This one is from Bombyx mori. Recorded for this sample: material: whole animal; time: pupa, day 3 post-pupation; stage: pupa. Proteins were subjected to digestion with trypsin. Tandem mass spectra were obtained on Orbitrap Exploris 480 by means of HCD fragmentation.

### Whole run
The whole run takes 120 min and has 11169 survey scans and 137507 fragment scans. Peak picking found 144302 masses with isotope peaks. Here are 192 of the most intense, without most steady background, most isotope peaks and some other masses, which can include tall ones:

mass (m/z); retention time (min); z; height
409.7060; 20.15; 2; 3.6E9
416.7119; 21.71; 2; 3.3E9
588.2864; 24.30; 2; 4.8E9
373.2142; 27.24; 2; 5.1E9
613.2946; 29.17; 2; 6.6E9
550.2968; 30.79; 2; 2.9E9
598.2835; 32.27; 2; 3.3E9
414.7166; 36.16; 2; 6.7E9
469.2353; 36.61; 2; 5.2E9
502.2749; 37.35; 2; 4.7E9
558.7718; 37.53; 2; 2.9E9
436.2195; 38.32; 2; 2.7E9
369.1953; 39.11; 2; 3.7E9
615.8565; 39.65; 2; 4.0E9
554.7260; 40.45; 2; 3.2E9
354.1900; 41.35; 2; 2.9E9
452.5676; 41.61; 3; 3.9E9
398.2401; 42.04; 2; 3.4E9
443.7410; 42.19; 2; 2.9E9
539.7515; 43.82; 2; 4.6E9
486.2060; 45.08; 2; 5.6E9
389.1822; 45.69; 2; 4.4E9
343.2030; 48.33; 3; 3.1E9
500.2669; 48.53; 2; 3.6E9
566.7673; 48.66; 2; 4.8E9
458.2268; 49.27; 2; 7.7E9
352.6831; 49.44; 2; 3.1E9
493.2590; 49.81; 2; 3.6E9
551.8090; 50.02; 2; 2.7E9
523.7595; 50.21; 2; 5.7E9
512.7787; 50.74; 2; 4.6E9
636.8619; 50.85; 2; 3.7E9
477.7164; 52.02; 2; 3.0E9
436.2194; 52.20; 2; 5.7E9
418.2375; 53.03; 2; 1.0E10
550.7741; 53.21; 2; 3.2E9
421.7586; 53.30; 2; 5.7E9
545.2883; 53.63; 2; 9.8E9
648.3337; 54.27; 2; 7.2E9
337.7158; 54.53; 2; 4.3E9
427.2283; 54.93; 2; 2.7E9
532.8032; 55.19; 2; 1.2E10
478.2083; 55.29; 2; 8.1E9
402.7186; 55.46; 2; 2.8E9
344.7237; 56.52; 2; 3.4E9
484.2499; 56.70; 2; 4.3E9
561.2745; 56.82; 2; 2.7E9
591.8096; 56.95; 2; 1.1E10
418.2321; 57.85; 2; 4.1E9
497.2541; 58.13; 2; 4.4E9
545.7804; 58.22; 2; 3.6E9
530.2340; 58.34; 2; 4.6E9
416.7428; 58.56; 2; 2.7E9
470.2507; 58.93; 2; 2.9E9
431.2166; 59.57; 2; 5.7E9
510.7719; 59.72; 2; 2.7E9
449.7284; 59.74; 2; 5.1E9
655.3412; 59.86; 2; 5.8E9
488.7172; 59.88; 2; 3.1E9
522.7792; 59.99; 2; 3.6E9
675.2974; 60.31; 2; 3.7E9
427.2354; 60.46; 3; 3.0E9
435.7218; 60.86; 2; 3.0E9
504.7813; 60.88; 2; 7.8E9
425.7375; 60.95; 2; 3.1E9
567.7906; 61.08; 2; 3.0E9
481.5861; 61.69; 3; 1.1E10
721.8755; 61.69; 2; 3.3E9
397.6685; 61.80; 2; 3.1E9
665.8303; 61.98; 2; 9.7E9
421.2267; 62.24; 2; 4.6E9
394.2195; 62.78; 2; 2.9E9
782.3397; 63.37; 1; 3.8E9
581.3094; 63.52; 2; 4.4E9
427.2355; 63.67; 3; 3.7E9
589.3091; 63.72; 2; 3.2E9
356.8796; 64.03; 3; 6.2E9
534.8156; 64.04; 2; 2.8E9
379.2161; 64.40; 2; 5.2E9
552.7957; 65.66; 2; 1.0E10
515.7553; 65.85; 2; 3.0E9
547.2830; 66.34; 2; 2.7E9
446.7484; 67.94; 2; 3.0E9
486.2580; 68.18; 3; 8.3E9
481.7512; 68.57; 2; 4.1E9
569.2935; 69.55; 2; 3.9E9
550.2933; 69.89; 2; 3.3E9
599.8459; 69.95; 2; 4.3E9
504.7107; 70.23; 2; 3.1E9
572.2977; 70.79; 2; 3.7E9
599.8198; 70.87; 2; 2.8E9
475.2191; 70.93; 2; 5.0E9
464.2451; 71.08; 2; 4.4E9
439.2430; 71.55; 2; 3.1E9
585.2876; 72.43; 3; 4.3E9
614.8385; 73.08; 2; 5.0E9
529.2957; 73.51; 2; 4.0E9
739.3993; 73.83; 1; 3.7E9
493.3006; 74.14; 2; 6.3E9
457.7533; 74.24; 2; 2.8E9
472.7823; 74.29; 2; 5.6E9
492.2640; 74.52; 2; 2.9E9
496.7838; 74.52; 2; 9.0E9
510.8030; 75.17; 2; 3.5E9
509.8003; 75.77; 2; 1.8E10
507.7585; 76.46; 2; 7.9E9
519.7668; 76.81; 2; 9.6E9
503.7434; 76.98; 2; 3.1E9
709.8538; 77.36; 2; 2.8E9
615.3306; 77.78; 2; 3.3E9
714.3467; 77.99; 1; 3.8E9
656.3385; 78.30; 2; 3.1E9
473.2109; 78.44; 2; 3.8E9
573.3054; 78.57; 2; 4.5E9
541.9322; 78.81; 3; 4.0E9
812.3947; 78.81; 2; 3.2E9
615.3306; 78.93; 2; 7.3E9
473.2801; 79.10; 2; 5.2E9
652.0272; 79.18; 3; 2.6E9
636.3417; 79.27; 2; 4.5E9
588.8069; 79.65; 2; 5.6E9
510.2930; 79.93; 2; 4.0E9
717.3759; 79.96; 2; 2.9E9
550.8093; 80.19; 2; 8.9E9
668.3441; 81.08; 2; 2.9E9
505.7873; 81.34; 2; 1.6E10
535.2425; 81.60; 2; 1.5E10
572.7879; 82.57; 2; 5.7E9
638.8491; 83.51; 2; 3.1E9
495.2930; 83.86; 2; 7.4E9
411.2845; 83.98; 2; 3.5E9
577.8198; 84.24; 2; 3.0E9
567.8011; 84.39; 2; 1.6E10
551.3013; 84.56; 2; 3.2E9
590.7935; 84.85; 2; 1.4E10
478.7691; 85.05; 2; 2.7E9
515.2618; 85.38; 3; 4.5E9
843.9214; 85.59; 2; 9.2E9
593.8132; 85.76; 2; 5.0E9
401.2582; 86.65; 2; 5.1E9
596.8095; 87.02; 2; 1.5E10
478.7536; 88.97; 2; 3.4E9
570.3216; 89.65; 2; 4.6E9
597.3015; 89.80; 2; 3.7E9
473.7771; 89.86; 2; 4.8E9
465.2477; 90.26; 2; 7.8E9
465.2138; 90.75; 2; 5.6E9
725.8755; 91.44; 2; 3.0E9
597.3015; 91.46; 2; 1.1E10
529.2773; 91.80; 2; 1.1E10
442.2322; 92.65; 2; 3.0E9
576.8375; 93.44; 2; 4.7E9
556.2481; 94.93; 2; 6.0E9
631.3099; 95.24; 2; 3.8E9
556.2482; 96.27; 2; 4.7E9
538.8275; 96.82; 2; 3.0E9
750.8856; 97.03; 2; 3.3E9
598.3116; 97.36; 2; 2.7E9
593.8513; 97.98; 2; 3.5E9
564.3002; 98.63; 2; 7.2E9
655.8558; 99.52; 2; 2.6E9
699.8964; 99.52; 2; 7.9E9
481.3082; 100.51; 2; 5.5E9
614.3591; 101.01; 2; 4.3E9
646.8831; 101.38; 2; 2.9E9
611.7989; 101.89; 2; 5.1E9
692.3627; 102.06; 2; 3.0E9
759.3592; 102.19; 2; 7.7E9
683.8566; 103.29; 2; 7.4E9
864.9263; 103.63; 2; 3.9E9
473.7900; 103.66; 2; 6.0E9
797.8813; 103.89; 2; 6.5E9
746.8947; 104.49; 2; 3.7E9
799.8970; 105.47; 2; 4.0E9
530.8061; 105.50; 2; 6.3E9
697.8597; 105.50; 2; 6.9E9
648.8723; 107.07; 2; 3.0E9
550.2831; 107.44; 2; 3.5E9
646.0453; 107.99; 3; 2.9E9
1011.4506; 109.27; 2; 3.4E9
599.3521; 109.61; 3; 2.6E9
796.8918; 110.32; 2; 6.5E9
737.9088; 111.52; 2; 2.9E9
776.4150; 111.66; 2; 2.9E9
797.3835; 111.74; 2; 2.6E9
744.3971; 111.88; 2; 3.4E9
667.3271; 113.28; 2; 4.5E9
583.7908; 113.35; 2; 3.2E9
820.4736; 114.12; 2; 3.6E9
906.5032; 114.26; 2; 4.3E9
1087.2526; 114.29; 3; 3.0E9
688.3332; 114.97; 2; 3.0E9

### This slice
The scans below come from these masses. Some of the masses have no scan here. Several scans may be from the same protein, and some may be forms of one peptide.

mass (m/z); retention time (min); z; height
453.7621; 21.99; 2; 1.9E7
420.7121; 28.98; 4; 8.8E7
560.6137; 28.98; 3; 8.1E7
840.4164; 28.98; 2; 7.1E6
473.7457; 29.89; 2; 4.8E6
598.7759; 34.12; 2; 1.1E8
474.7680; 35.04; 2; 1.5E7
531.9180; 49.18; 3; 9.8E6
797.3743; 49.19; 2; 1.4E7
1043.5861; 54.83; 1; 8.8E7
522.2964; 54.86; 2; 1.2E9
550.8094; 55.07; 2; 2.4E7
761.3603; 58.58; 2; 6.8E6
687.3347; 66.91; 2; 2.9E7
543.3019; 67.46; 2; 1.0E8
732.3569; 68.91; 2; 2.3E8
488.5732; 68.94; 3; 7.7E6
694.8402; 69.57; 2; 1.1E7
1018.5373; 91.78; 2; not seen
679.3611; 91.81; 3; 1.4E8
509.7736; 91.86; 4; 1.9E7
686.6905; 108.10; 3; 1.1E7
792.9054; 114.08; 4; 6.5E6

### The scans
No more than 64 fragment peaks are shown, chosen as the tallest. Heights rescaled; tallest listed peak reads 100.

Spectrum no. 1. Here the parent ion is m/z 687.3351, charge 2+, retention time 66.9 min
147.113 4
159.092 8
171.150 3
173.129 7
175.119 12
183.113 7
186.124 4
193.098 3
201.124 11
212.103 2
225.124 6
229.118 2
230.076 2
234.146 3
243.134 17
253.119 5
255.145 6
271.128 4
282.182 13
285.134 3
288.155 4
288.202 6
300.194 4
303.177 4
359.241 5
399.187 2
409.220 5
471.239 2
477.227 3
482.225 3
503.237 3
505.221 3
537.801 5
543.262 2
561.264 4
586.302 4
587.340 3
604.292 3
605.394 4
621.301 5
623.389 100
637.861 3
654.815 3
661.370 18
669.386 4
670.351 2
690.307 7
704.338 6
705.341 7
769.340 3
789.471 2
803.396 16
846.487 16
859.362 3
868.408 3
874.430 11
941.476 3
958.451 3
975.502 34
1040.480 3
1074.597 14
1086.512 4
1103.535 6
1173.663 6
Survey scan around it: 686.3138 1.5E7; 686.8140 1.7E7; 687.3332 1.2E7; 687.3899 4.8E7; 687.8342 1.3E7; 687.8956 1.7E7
Proposed peptides:
#1 [Acetyl]-DLQTALEEEQR	medium, 80%
From: Myosin heavy chain, muscle (A0A8R2LWM4), if the peptide is right
Peak labels: 243.134: a_2+; 803.396: y_6+; 175.119: y_1+; 874.430: y_7+; 690.307: y_5+; 1103.535: y_9+; 253.119: b_2-H2O+; 561.264: y_4+; 271.128: b_2+; 303.177: y_2+; 1086.512: y_9-NH3+; 482.225: b_4-H2O+; 958.451: y_8-NH3+; 399.187: b_3+

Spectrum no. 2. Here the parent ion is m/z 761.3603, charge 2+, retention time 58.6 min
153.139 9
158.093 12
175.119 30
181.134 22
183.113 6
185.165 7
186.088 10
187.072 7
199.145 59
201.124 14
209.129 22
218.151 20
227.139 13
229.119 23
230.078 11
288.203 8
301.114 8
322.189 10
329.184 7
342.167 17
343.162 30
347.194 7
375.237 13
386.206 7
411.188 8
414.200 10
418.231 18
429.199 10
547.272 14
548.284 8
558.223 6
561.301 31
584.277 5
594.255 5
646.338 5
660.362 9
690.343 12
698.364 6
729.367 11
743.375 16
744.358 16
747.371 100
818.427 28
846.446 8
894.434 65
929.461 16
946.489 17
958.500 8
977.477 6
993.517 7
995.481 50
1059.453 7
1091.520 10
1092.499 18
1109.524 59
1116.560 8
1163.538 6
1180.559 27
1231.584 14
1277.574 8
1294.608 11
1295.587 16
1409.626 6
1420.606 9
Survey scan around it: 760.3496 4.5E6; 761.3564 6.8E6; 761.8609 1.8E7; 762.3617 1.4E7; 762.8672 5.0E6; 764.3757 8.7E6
Proposed peptides:
#1 [Acetyl]-ALDSM[Oxidation]QASLEAEAK	fairly high, 85%
From: Myosin heavy chain, muscle (A0A8R2LWM4)
Peak labels: 199.145: a_2+; 818.427: y_8+; 1180.559: y_11+; 209.129: b_2-H2O+; 218.151: y_2+; 418.231: y_4+; 342.167: b_3+; 946.489: y_9+; 1295.587: y_12+; 929.461: y_9-NH3+; 547.272: y_5+; 201.124: y_2-NH3+; 1231.584: y_12-CH4SO+; 227.139: b_2+; 729.367: p-CH4SO++; 429.199: b_4+; 660.362: y_6+; 1116.560: y_11-CH4SO+; 411.188: b_4-H2O+; 1277.574: y_12-H2O+; 347.194: y_3+; 329.184: y_3-H2O+; 1163.538: y_11-NH3+; 558.223: b_5-H2O+

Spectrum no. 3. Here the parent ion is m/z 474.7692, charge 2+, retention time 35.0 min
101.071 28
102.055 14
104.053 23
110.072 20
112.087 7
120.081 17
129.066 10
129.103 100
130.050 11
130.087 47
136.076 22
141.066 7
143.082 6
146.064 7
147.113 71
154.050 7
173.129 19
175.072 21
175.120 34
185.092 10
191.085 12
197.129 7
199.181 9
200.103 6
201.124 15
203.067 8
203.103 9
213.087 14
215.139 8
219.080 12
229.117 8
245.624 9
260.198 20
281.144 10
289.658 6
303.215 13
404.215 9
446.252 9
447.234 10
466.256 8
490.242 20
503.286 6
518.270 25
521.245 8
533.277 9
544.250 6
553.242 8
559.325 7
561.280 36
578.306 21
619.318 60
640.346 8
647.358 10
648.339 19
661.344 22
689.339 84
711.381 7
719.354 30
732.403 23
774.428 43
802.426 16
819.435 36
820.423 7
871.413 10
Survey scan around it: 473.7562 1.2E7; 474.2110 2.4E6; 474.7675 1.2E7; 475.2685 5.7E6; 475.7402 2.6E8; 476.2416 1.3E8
Proposed peptides:
#1 [Acetyl]-RYQAQIK	medium, 70%
From: Myosin heavy chain, muscle (A0A8R2LWM4), if the peptide is right
Peak labels: 129.103: y_1-H2O+; 689.339: b_5+; 147.113: y_1+; 130.087: y_1-NH3+; 774.428: a_6+; 561.280: b_4+; 101.071: Q immonium; 136.076: Y immonium; 661.344: a_5+; 490.242: b_3+; 260.198: y_2+; 802.426: b_6+; 281.144: b_4++; 466.256: p-NH3++; 112.087: R-NH3 immonium; 544.250: b_4-NH3+

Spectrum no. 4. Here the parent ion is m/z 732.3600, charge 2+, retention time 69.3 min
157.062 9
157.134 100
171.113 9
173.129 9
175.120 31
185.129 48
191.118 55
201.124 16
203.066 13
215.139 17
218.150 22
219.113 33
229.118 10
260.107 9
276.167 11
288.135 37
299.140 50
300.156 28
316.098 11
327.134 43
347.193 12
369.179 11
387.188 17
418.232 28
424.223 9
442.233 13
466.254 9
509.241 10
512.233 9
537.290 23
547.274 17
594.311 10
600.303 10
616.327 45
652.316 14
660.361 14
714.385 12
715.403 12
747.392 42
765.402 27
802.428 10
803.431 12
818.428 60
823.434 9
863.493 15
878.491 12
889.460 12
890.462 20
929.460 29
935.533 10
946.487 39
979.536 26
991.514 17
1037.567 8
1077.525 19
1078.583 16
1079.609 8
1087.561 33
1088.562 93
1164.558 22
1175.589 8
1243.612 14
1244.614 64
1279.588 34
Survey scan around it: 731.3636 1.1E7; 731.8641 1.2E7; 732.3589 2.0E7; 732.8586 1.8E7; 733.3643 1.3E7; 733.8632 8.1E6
Compared with scan 2, this peptide measures about 58.00 Da lighter. Recurring here: that scan's y_2+, y_3+, y_4+, y_5+, y_6+, y_8+ and y_9+.
Proposed peptides:
#1 ALDSMQASLEAEAK	high, 99%
From: Myosin heavy chain, muscle (A0A8R2LWM4)
Peak labels: 157.134: a_2+; 818.428: y_8+; 185.129: b_2+; 747.392: y_7+; 946.487: y_9+; 1279.588: y_12+; 929.460: y_9-NH3+; 418.232: y_4+; 300.156: b_3+; 218.150: y_2+; 1164.558: y_11+; 1077.525: y_10+; 547.274: y_5+; 387.188: b_4+; 201.124: y_2-NH3+; 660.361: y_6+; 347.193: y_3+; 369.179: b_4-H2O+

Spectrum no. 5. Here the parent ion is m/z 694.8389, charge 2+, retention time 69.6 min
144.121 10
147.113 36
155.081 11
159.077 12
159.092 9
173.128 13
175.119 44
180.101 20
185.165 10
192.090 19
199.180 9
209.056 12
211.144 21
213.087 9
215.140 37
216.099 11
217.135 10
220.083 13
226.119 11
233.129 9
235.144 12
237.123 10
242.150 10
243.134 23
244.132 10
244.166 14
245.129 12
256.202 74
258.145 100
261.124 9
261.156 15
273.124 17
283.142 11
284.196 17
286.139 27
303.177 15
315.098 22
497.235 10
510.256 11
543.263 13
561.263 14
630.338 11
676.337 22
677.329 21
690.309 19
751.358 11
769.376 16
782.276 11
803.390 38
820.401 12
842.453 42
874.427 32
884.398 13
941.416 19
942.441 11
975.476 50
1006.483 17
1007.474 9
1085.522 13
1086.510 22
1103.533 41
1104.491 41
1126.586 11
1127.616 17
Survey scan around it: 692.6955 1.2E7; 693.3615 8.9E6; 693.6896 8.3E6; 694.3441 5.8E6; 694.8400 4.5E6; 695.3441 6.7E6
Proposed peptides:
#1 [Carbamidomethyl]-DLQTALEEEQR	low, 45%
#2 D[Carbamidomethyl]LQTALEEEQR	very low, 25%
From: Myosin heavy chain, muscle (A0A8R2LWM4), if the peptide is right
Peak labels (first sequence): 258.145: a_2+; 975.476: y_8+; 175.119: y_1+; 1103.533: y_9+; 803.390: y_6+; 874.427: y_7+; 286.139: b_2+; 690.309: y_5+; 303.177: y_2+; 561.263: y_4+; 1085.522: y_9-H2O+; 497.235: b_4-H2O+

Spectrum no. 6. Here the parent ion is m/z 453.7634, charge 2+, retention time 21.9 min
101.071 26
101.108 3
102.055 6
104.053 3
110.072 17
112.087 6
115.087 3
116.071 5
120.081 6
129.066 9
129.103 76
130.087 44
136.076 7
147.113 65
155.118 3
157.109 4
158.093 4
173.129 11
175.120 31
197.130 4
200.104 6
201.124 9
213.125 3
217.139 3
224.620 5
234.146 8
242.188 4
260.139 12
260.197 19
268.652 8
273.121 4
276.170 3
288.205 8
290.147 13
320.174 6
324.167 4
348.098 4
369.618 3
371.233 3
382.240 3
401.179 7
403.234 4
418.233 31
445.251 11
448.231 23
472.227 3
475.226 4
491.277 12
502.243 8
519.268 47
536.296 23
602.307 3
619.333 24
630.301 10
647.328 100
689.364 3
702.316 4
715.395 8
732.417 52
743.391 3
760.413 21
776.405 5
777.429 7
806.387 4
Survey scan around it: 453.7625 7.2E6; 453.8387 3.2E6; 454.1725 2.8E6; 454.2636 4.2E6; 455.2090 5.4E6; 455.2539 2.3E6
Proposed peptides:
#1 RYQAQIK	high, 99%
From: Myosin heavy chain, muscle (A0A8R2LWM4)
Peak labels: 647.328: b_5+; 129.103: y_1-H2O+; 147.113: y_1+; 732.417: a_6+; 519.268: b_4+; 130.087: y_1-NH3+; 101.071: Q immonium; 619.333: a_5+; 448.231: b_3+; 760.413: b_6+; 260.197: y_2+; 260.139: b_4++; 491.277: a_4+; 445.251: p-NH3++; 630.301: b_5-NH3+; 502.243: b_4-NH3+; 136.076: Y immonium; 112.087: R-NH3 immonium; 200.104: QA internal; 320.174: b_2+; 242.188: y_2-H2O+; 324.167: b_5++; 743.391: b_6-NH3+; 371.233: y_3-NH3+; 101.108: K immonium

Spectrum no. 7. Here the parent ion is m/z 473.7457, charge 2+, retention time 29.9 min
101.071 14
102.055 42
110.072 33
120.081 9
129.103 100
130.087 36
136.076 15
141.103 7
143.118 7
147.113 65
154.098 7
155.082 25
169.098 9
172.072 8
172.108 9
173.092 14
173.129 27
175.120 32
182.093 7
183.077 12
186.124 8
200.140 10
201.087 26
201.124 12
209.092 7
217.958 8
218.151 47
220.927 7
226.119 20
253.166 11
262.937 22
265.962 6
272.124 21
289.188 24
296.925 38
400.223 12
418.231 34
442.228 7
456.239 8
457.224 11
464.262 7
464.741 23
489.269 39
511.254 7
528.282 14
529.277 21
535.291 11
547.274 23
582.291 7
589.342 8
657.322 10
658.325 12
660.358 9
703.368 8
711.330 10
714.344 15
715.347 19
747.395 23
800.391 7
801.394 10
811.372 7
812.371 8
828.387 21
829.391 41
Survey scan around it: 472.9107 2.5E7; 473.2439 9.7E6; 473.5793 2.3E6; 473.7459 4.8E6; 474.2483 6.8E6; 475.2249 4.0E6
Against scan 4, the neutral mass is about 517.23 Da lighter. Recurring here: scan 4's y_2+, y_4+, y_5+, y_6+ and y_7+.
Proposed peptides:
#1 QASLEAEAK	high, 99%
From: Myosin heavy chain, muscle (A0A8R2LWM4)
Peak labels: 129.103: y_1-H2O+; 147.113: y_1+; 218.151: y_2+; 102.055: E immonium; 130.087: y_1-NH3+; 418.231: y_4+; 547.274: y_5+; 464.741: p-H2O++; 747.395: y_7+; 272.124: AEA internal; 101.071: a_1+; 400.223: b_4+; 183.077: b_2-NH3+; 201.124: y_2-NH3+; 801.394: y_8-NH3+; 711.330: b_7-H2O+; 200.140: y_2-H2O+; 172.108: a_2+; 660.358: y_6+; 511.254: b_5-H2O+; 582.291: b_6-H2O+; 182.093: b_2-H2O+

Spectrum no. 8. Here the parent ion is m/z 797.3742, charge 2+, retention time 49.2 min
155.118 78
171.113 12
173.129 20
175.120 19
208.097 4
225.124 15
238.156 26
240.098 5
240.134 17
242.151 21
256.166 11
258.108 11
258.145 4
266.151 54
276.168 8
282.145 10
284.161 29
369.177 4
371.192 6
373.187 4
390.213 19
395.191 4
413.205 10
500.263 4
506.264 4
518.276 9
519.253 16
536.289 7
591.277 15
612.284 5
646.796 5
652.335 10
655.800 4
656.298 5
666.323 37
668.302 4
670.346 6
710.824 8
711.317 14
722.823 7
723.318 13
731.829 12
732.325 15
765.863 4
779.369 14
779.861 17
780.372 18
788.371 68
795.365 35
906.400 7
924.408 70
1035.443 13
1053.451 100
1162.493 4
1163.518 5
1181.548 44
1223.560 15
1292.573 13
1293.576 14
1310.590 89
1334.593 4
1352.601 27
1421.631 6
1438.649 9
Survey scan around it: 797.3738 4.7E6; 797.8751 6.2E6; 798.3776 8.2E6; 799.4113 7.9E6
Proposed peptides:
#1 [Acetyl]-IQEKEEEFENTR	fairly high, 85%
From: Myosin heavy chain, muscle (A0A8R2LWM4)
Peak labels: 1053.451: y_8+; 1310.590: y_10+; 924.408: y_7+; 788.371: p-H2O++; 266.151: b_2-H2O+; 1181.548: y_9+; 666.323: y_5+; 795.365: y_6+; 284.161: b_2+; 175.120: y_1+; 390.213: y_3+; 240.134: EK-H2O internal; 519.253: y_4+; 591.277: y_9++; 711.317: y_11-NH3++; 1293.576: y_10-H2O+ isotope; 1292.573: y_10-H2O+; 1035.443: y_8-H2O+; 256.166: a_2+; 258.108: QE internal; 652.335: b_5-H2O+; 413.205: b_3+; 1438.649: y_11+; 710.824: y_11-H2O++; 276.168: y_2+; 906.400: y_7-H2O+; 670.346: b_5+; 1421.631: y_11-NH3+; 646.796: y_10-H2O++; 240.098: QE-H2O internal; 656.298: y_10++ isotope; 655.800: y_10++; 258.145: EK internal; 373.187: y_3-NH3+; 395.191: b_3-H2O+

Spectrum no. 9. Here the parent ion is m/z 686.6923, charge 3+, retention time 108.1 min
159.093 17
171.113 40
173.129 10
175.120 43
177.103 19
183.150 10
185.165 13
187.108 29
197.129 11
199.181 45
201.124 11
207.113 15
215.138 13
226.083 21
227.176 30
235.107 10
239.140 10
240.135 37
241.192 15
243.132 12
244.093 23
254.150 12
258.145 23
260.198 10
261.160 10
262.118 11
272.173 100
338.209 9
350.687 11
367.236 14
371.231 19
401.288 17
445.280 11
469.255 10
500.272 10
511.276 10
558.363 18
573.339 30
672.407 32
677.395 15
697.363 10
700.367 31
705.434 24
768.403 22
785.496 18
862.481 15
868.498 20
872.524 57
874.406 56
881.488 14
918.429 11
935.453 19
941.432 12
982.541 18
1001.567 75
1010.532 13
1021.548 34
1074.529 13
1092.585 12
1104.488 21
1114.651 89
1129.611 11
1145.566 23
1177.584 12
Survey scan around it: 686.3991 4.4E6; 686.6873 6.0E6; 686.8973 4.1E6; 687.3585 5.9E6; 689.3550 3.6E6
Proposed peptides:
#1 KLEADINELEIALDHANK with a sodium ion in place of a proton (+21.982 Da) (unlocalised)	low, 40%
From: Myosin heavy chain, muscle (A0A8R2LWM4), if the peptide is right
Peak labels: 768.403: y_7+; 371.231: b_3+; 935.453: b_8+; 881.488: y_8+; 1010.532: y_9+; 1177.584: b_10+; 918.429: b_8-NH3+; 261.160: y_2+; 697.363: y_6+; 469.255: y_4+

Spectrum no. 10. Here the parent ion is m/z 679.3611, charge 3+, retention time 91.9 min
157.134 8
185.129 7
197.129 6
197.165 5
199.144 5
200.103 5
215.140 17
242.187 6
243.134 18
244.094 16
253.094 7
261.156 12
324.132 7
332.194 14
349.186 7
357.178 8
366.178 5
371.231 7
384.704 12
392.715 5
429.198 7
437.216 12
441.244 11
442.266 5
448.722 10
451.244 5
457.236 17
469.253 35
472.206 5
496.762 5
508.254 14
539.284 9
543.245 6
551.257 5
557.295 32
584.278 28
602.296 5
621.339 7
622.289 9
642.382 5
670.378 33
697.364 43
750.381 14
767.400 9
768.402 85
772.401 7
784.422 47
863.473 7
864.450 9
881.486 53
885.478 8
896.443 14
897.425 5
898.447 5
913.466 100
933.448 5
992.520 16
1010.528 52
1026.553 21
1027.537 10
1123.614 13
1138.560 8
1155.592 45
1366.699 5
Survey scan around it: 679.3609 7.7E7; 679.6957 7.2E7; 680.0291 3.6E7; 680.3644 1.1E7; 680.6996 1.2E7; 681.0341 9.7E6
Proposed peptides:
#1 KLEADINELEIALDHANK	high, 99%
From: Myosin heavy chain, muscle (A0A8R2LWM4)
Peak labels: 913.466: b_8+; 768.402: y_7+; 881.486: y_8+; 1010.528: y_9+; 784.422: b_7+; 1155.592: b_10+; 697.364: y_6+; 469.253: y_4+; 670.378: b_6+; 557.295: b_5+; 584.278: y_5+; 1026.553: b_9+; 243.134: LE internal; 215.140: LE-CO internal; 457.236: b_8++; 244.094: NE internal; 992.520: y_9-H2O+; 332.194: y_3+; 896.443: b_8-NH3+; 1123.614: y_10+; 261.156: y_2+; 384.704: y_7++; 437.216: ALDH internal; 441.244: y_8++; 448.722: b_8-NH3++; 539.284: b_5-H2O+; 767.400: b_7-NH3+; 357.178: INE internal; 1138.560: b_10-NH3+; 157.134: IA-CO internal; 371.231: b_3+; 429.198: LEAD internal; 863.473: y_8-H2O+; 253.094: DH internal; 324.132: DHA internal; 349.186: y_6++; 185.129: IA internal; 242.187: b_2+; 442.266: b_4+; 392.715: b_7++; 366.178: LDH internal; 642.382: a_6+; 472.206: DINE internal; 451.244: y_4-H2O+; 1366.699: y_12+; 496.762: y_9-H2O++

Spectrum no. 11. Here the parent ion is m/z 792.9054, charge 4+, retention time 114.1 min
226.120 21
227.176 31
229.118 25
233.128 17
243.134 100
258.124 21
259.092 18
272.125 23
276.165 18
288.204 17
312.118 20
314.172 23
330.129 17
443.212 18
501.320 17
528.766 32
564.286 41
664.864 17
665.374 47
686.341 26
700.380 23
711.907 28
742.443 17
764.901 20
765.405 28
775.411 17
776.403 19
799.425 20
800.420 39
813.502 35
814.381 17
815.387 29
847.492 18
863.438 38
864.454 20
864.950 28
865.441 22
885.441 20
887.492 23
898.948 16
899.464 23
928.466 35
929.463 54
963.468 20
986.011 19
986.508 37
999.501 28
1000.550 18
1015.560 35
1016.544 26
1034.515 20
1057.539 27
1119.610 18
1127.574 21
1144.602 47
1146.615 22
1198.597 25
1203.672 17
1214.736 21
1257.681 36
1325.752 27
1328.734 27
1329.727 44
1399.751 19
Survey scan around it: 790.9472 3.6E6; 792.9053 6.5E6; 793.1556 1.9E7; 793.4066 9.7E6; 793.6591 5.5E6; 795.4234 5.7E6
Proposed peptides:
#1 LEAEKDELQAALEEAEAALEQEENKVLR	high, 99%
From: Myosin heavy chain, muscle (A0A8R2LWM4)
Peak labels: 243.134: b_2+; 929.463: y_16++; 1144.602: y_9+; 1329.727: y_11+ isotope; 564.286: b_10++; 800.420: y_14++; 986.508: y_17++ isotope; 1257.681: y_10+; 928.466: b_8+; 1015.560: y_8+; 528.766: b_9++; 815.387: b_7+; 765.405: y_13++ isotope; 864.950: y_15++; 1328.734: y_11+; 686.341: b_6+; 1198.597: b_11+; 700.380: y_12++; 887.492: y_7+; 314.172: b_3+; 272.125: AEA internal; 1127.574: b_10+; 885.441: b_16++; 764.901: y_13++; 312.118: EAE-H2O internal; 1399.751: y_12+; 986.011: y_17++; 443.212: b_4+; 259.092: EE internal; 288.204: y_2+; 330.129: EAE internal; 664.864: y_11++

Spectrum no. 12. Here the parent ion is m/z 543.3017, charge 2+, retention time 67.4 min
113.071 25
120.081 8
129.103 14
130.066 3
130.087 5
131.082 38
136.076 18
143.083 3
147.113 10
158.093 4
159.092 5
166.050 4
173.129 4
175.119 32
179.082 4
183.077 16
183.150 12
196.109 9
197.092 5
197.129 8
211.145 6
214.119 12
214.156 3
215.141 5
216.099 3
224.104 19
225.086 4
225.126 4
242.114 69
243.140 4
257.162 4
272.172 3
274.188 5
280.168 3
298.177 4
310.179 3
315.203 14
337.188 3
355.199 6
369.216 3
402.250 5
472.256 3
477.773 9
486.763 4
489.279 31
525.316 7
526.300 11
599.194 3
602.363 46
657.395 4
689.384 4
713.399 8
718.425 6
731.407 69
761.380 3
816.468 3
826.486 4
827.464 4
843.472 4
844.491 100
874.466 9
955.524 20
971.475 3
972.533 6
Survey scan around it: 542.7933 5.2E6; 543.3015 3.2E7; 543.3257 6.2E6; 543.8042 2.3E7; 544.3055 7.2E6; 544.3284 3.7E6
Proposed peptides:
#1 [Acetyl]-AQLELSQVR	medium, 75%
From: Myosin heavy chain, muscle (A0A8R2LWM4), if the peptide is right
Peak labels: 844.491: y_7+; 242.114: b_2+; 731.407: y_6+; 602.363: y_5+; 175.119: y_1+; 489.279: y_4+; 955.524: y_8-NH3+; 224.104: b_2-H2O+; 214.119: a_2+; 477.773: y_8-H2O++; 713.399: y_6-H2O+; 355.199: b_3+; 274.188: y_2+; 402.250: y_3+; 225.086: b_2-NH3+; 827.464: y_7-NH3+; 158.093: y_1-NH3+; 826.486: y_7-H2O+; 257.162: y_2-NH3+; 216.099: SQ internal; 472.256: y_4-NH3+; 337.188: b_3-H2O+

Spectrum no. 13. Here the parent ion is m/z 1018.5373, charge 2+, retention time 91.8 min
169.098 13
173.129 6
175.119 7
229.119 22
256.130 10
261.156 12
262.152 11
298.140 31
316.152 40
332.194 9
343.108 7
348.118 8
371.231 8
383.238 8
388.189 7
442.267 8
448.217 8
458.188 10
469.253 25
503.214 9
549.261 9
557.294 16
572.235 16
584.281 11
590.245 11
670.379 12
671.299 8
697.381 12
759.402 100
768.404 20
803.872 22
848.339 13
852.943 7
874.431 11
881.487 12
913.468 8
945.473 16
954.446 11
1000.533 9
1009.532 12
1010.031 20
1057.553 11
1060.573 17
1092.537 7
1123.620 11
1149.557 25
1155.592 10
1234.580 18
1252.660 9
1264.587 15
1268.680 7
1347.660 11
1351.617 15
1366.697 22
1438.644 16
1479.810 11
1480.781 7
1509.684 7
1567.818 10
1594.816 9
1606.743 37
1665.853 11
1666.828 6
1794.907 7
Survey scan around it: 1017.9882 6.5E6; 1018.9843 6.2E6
The same neutral mass as scan 10, in a different charge state and at about the same time. Recurring here: that scan's y_2+, y_3+, y_4+, y_5+, y_7+, y_8+, y_10+ and y_12+.
Proposed peptides:
#1 KLEADINELEIALDHANK	high, 99%
From: Myosin heavy chain, muscle (A0A8R2LWM4)
Peak labels: 469.253: y_4+; 1366.697: y_12+; 768.404: y_7+; 1010.031: p-NH3++; 557.294: b_5+; 670.379: b_6+; 261.156: y_2+; 1009.532: p-H2O++; 881.487: y_8+; 1123.620: y_10+; 1665.853: y_15+; 584.281: y_5+; 1567.818: b_14+; 1155.592: b_10+; 1594.816: y_14+; 1252.660: y_11+; 332.194: y_3+; 442.267: b_4+; 913.468: b_8+; 371.231: b_3+; 852.943: b_15++; 1268.680: b_11+; 1794.907: y_16+

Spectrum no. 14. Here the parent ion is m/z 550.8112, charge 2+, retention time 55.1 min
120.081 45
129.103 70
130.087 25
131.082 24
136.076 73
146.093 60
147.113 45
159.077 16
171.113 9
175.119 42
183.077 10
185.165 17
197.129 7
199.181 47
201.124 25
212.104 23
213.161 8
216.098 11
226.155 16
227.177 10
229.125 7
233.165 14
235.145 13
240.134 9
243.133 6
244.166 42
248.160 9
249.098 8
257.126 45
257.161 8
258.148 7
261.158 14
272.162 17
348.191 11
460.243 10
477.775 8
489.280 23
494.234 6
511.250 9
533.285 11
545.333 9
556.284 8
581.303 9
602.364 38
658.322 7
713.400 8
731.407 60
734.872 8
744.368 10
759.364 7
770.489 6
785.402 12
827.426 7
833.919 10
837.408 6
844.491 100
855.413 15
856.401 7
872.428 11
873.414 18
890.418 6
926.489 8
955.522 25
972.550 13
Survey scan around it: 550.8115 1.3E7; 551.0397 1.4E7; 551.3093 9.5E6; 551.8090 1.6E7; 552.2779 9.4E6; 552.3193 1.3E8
Proposed peptides:
#1 [Carbamidomethyl]-AQLELSQVR	fairly high, 90%
From: Myosin heavy chain, muscle (A0A8R2LWM4)
Peak labels: 844.491: y_7+; 731.407: y_6+; 257.126: b_2+; 175.119: y_1+; 602.364: y_5+; 955.522: y_8-NH3+; 489.280: y_4+; 972.550: y_8+; 477.775: y_8-H2O++; 257.161: y_2-NH3+; 926.489: b_8+; 713.400: y_6-H2O+; 827.426: b_7+

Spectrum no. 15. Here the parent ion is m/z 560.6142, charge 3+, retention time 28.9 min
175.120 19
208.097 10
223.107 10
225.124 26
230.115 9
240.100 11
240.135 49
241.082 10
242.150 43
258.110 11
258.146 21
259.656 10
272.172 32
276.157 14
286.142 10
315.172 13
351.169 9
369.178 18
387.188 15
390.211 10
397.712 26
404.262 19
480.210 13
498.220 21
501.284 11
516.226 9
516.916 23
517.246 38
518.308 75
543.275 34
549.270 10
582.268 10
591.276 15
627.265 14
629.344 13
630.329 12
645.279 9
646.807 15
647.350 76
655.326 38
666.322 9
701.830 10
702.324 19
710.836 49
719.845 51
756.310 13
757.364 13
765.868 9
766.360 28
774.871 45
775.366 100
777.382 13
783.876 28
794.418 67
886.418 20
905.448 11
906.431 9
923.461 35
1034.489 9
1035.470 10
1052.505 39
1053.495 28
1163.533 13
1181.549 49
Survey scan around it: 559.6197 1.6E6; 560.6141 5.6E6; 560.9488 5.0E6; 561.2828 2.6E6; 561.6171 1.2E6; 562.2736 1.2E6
Proposed peptides:
#1 IQEKEEEFENTRK	high, 99%
From: Myosin heavy chain, muscle (A0A8R2LWM4)
Peak labels: 775.366: y_12-NH3++; 647.350: y_5+; 518.308: y_4+; 794.418: y_6+; 719.845: y_11++; 710.836: y_11-H2O++; 1181.549: y_9+; 240.135: EK-H2O internal; 774.871: y_12-H2O++; 242.150: b_2+; 1052.505: y_8+; 517.246: b_8++; 655.326: y_10++; 923.461: y_7+; 783.876: y_12++; 397.712: y_6++; 225.124: b_2-NH3+; 258.146: EK internal; 886.418: b_7+; 404.262: y_3+; 369.178: EKE-H2O internal; 591.276: y_9++; 387.188: EKE internal; 646.807: y_10-NH3++; 315.172: y_5-H2O++; 1163.533: y_9-H2O+; 629.344: y_5-H2O+; 630.329: y_5-NH3+; 501.284: y_4-NH3+; 258.110: QE internal; 240.100: QE-H2O internal; 905.448: y_7-H2O+; 1035.470: y_8-NH3+; 259.656: y_4++; 582.268: y_9-H2O++; 1034.489: y_8-H2O+; 906.431: y_7-NH3+; 230.115: QE-CO internal

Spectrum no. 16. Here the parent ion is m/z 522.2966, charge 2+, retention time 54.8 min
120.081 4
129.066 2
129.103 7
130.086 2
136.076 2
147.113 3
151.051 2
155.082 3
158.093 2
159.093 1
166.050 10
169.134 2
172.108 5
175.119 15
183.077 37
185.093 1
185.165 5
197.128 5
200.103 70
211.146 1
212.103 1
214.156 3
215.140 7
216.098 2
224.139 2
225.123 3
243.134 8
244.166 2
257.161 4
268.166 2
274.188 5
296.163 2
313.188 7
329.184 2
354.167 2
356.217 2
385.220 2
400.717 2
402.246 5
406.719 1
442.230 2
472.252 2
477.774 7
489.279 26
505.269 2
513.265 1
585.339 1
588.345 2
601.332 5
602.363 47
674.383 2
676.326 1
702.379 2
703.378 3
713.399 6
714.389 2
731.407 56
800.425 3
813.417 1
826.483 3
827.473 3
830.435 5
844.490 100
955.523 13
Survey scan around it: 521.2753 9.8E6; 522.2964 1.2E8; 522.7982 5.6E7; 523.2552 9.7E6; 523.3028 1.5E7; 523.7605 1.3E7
Relative to scan 14, the neutral mass is about 57.03 Da lighter. Shared peaks include that scan's y_1+, y_4+, y_5+, y_6+ and y_7+. Shifted by that mass: scan 14's b_2+ to 200.103.
Proposed peptides:
#1 AQLELSQVR	high, 99%
From: Myosin heavy chain, muscle (A0A8R2LWM4)
Peak labels: 844.490: y_7+; 200.103: b_2+; 731.407: y_6+; 602.363: y_5+; 183.077: b_2-NH3+; 489.279: y_4+; 175.119: y_1+; 955.523: y_8-NH3+; 243.134: LE internal; 477.774: y_8-H2O++; 313.188: b_3+; 215.140: LE-CO internal; 713.399: y_6-H2O+; 402.246: y_3+; 172.108: a_2+; 274.188: y_2+; 257.161: y_2-NH3+; 826.483: y_7-H2O+; 225.123: LE-H2O internal; 216.098: SQ internal; 472.252: y_4-NH3+; 385.220: y_3-NH3+; 442.230: b_4+; 158.093: y_1-NH3+; 296.163: b_3-NH3+; 329.184: LSQ internal; 356.217: LEL internal; 585.339: y_5-NH3+

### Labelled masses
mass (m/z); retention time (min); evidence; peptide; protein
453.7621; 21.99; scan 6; RYQAQIK; Myosin heavy chain, muscle (A0A8R2LWM4)
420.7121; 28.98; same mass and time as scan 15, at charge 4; IQEKEEEFENTRK; Myosin heavy chain, muscle (A0A8R2LWM4)
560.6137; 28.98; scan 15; IQEKEEEFENTRK; Myosin heavy chain, muscle (A0A8R2LWM4)
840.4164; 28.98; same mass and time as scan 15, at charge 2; IQEKEEEFENTRK; Myosin heavy chain, muscle (A0A8R2LWM4)
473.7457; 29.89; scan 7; QASLEAEAK; Myosin heavy chain, muscle (A0A8R2LWM4)
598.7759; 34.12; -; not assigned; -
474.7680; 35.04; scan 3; [Acetyl]-RYQAQIK (uncertain); Myosin heavy chain, muscle (A0A8R2LWM4), if the peptide is right
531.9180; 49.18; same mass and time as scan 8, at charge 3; [Acetyl]-IQEKEEEFENTR; Myosin heavy chain, muscle (A0A8R2LWM4)
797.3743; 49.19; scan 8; [Acetyl]-IQEKEEEFENTR; Myosin heavy chain, muscle (A0A8R2LWM4)
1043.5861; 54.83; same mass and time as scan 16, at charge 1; AQLELSQVR; Myosin heavy chain, muscle (A0A8R2LWM4)
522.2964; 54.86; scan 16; AQLELSQVR; Myosin heavy chain, muscle (A0A8R2LWM4)
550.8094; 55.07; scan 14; [Carbamidomethyl]-AQLELSQVR; Myosin heavy chain, muscle (A0A8R2LWM4)
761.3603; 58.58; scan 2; [Acetyl]-ALDSM[Oxidation]QASLEAEAK; Myosin heavy chain, muscle (A0A8R2LWM4)
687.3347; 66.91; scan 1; [Acetyl]-DLQTALEEEQR (uncertain); Myosin heavy chain, muscle (A0A8R2LWM4), if the peptide is right
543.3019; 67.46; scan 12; [Acetyl]-AQLELSQVR (uncertain); Myosin heavy chain, muscle (A0A8R2LWM4), if the peptide is right
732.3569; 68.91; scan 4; ALDSMQASLEAEAK; Myosin heavy chain, muscle (A0A8R2LWM4)
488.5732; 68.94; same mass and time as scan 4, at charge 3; ALDSMQASLEAEAK; Myosin heavy chain, muscle (A0A8R2LWM4)
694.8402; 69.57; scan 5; [Carbamidomethyl]-DLQTALEEEQR (only a guess); Myosin heavy chain, muscle (A0A8R2LWM4), if the peptide is right
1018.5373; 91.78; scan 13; KLEADINELEIALDHANK; Myosin heavy chain, muscle (A0A8R2LWM4)
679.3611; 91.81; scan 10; KLEADINELEIALDHANK; Myosin heavy chain, muscle (A0A8R2LWM4)
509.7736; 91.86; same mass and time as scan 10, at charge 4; KLEADINELEIALDHANK; Myosin heavy chain, muscle (A0A8R2LWM4)
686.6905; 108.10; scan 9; KLEADINELEIALDHANK, carrying a sodium ion in place of a proton (+21.982 Da) at an undetermined site (only a guess); Myosin heavy chain, muscle (A0A8R2LWM4), if the peptide is right
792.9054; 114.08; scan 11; LEAEKDELQAALEEAEAALEQEENKVLR; Myosin heavy chain, muscle (A0A8R2LWM4)

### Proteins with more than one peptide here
- Scans 2, 4, 6, 7, 8, 10, 11, 13, 14, 15 and 16: 8 peptides of Myosin heavy chain, muscle (A0A8R2LWM4). These scans cover residues 1536-1572, 1579-1591, 1596-1609, 1620-1637 and 1648-1654 of its 1965 residues. Scans 1, 3, 5, 9 and 12 may belong here too.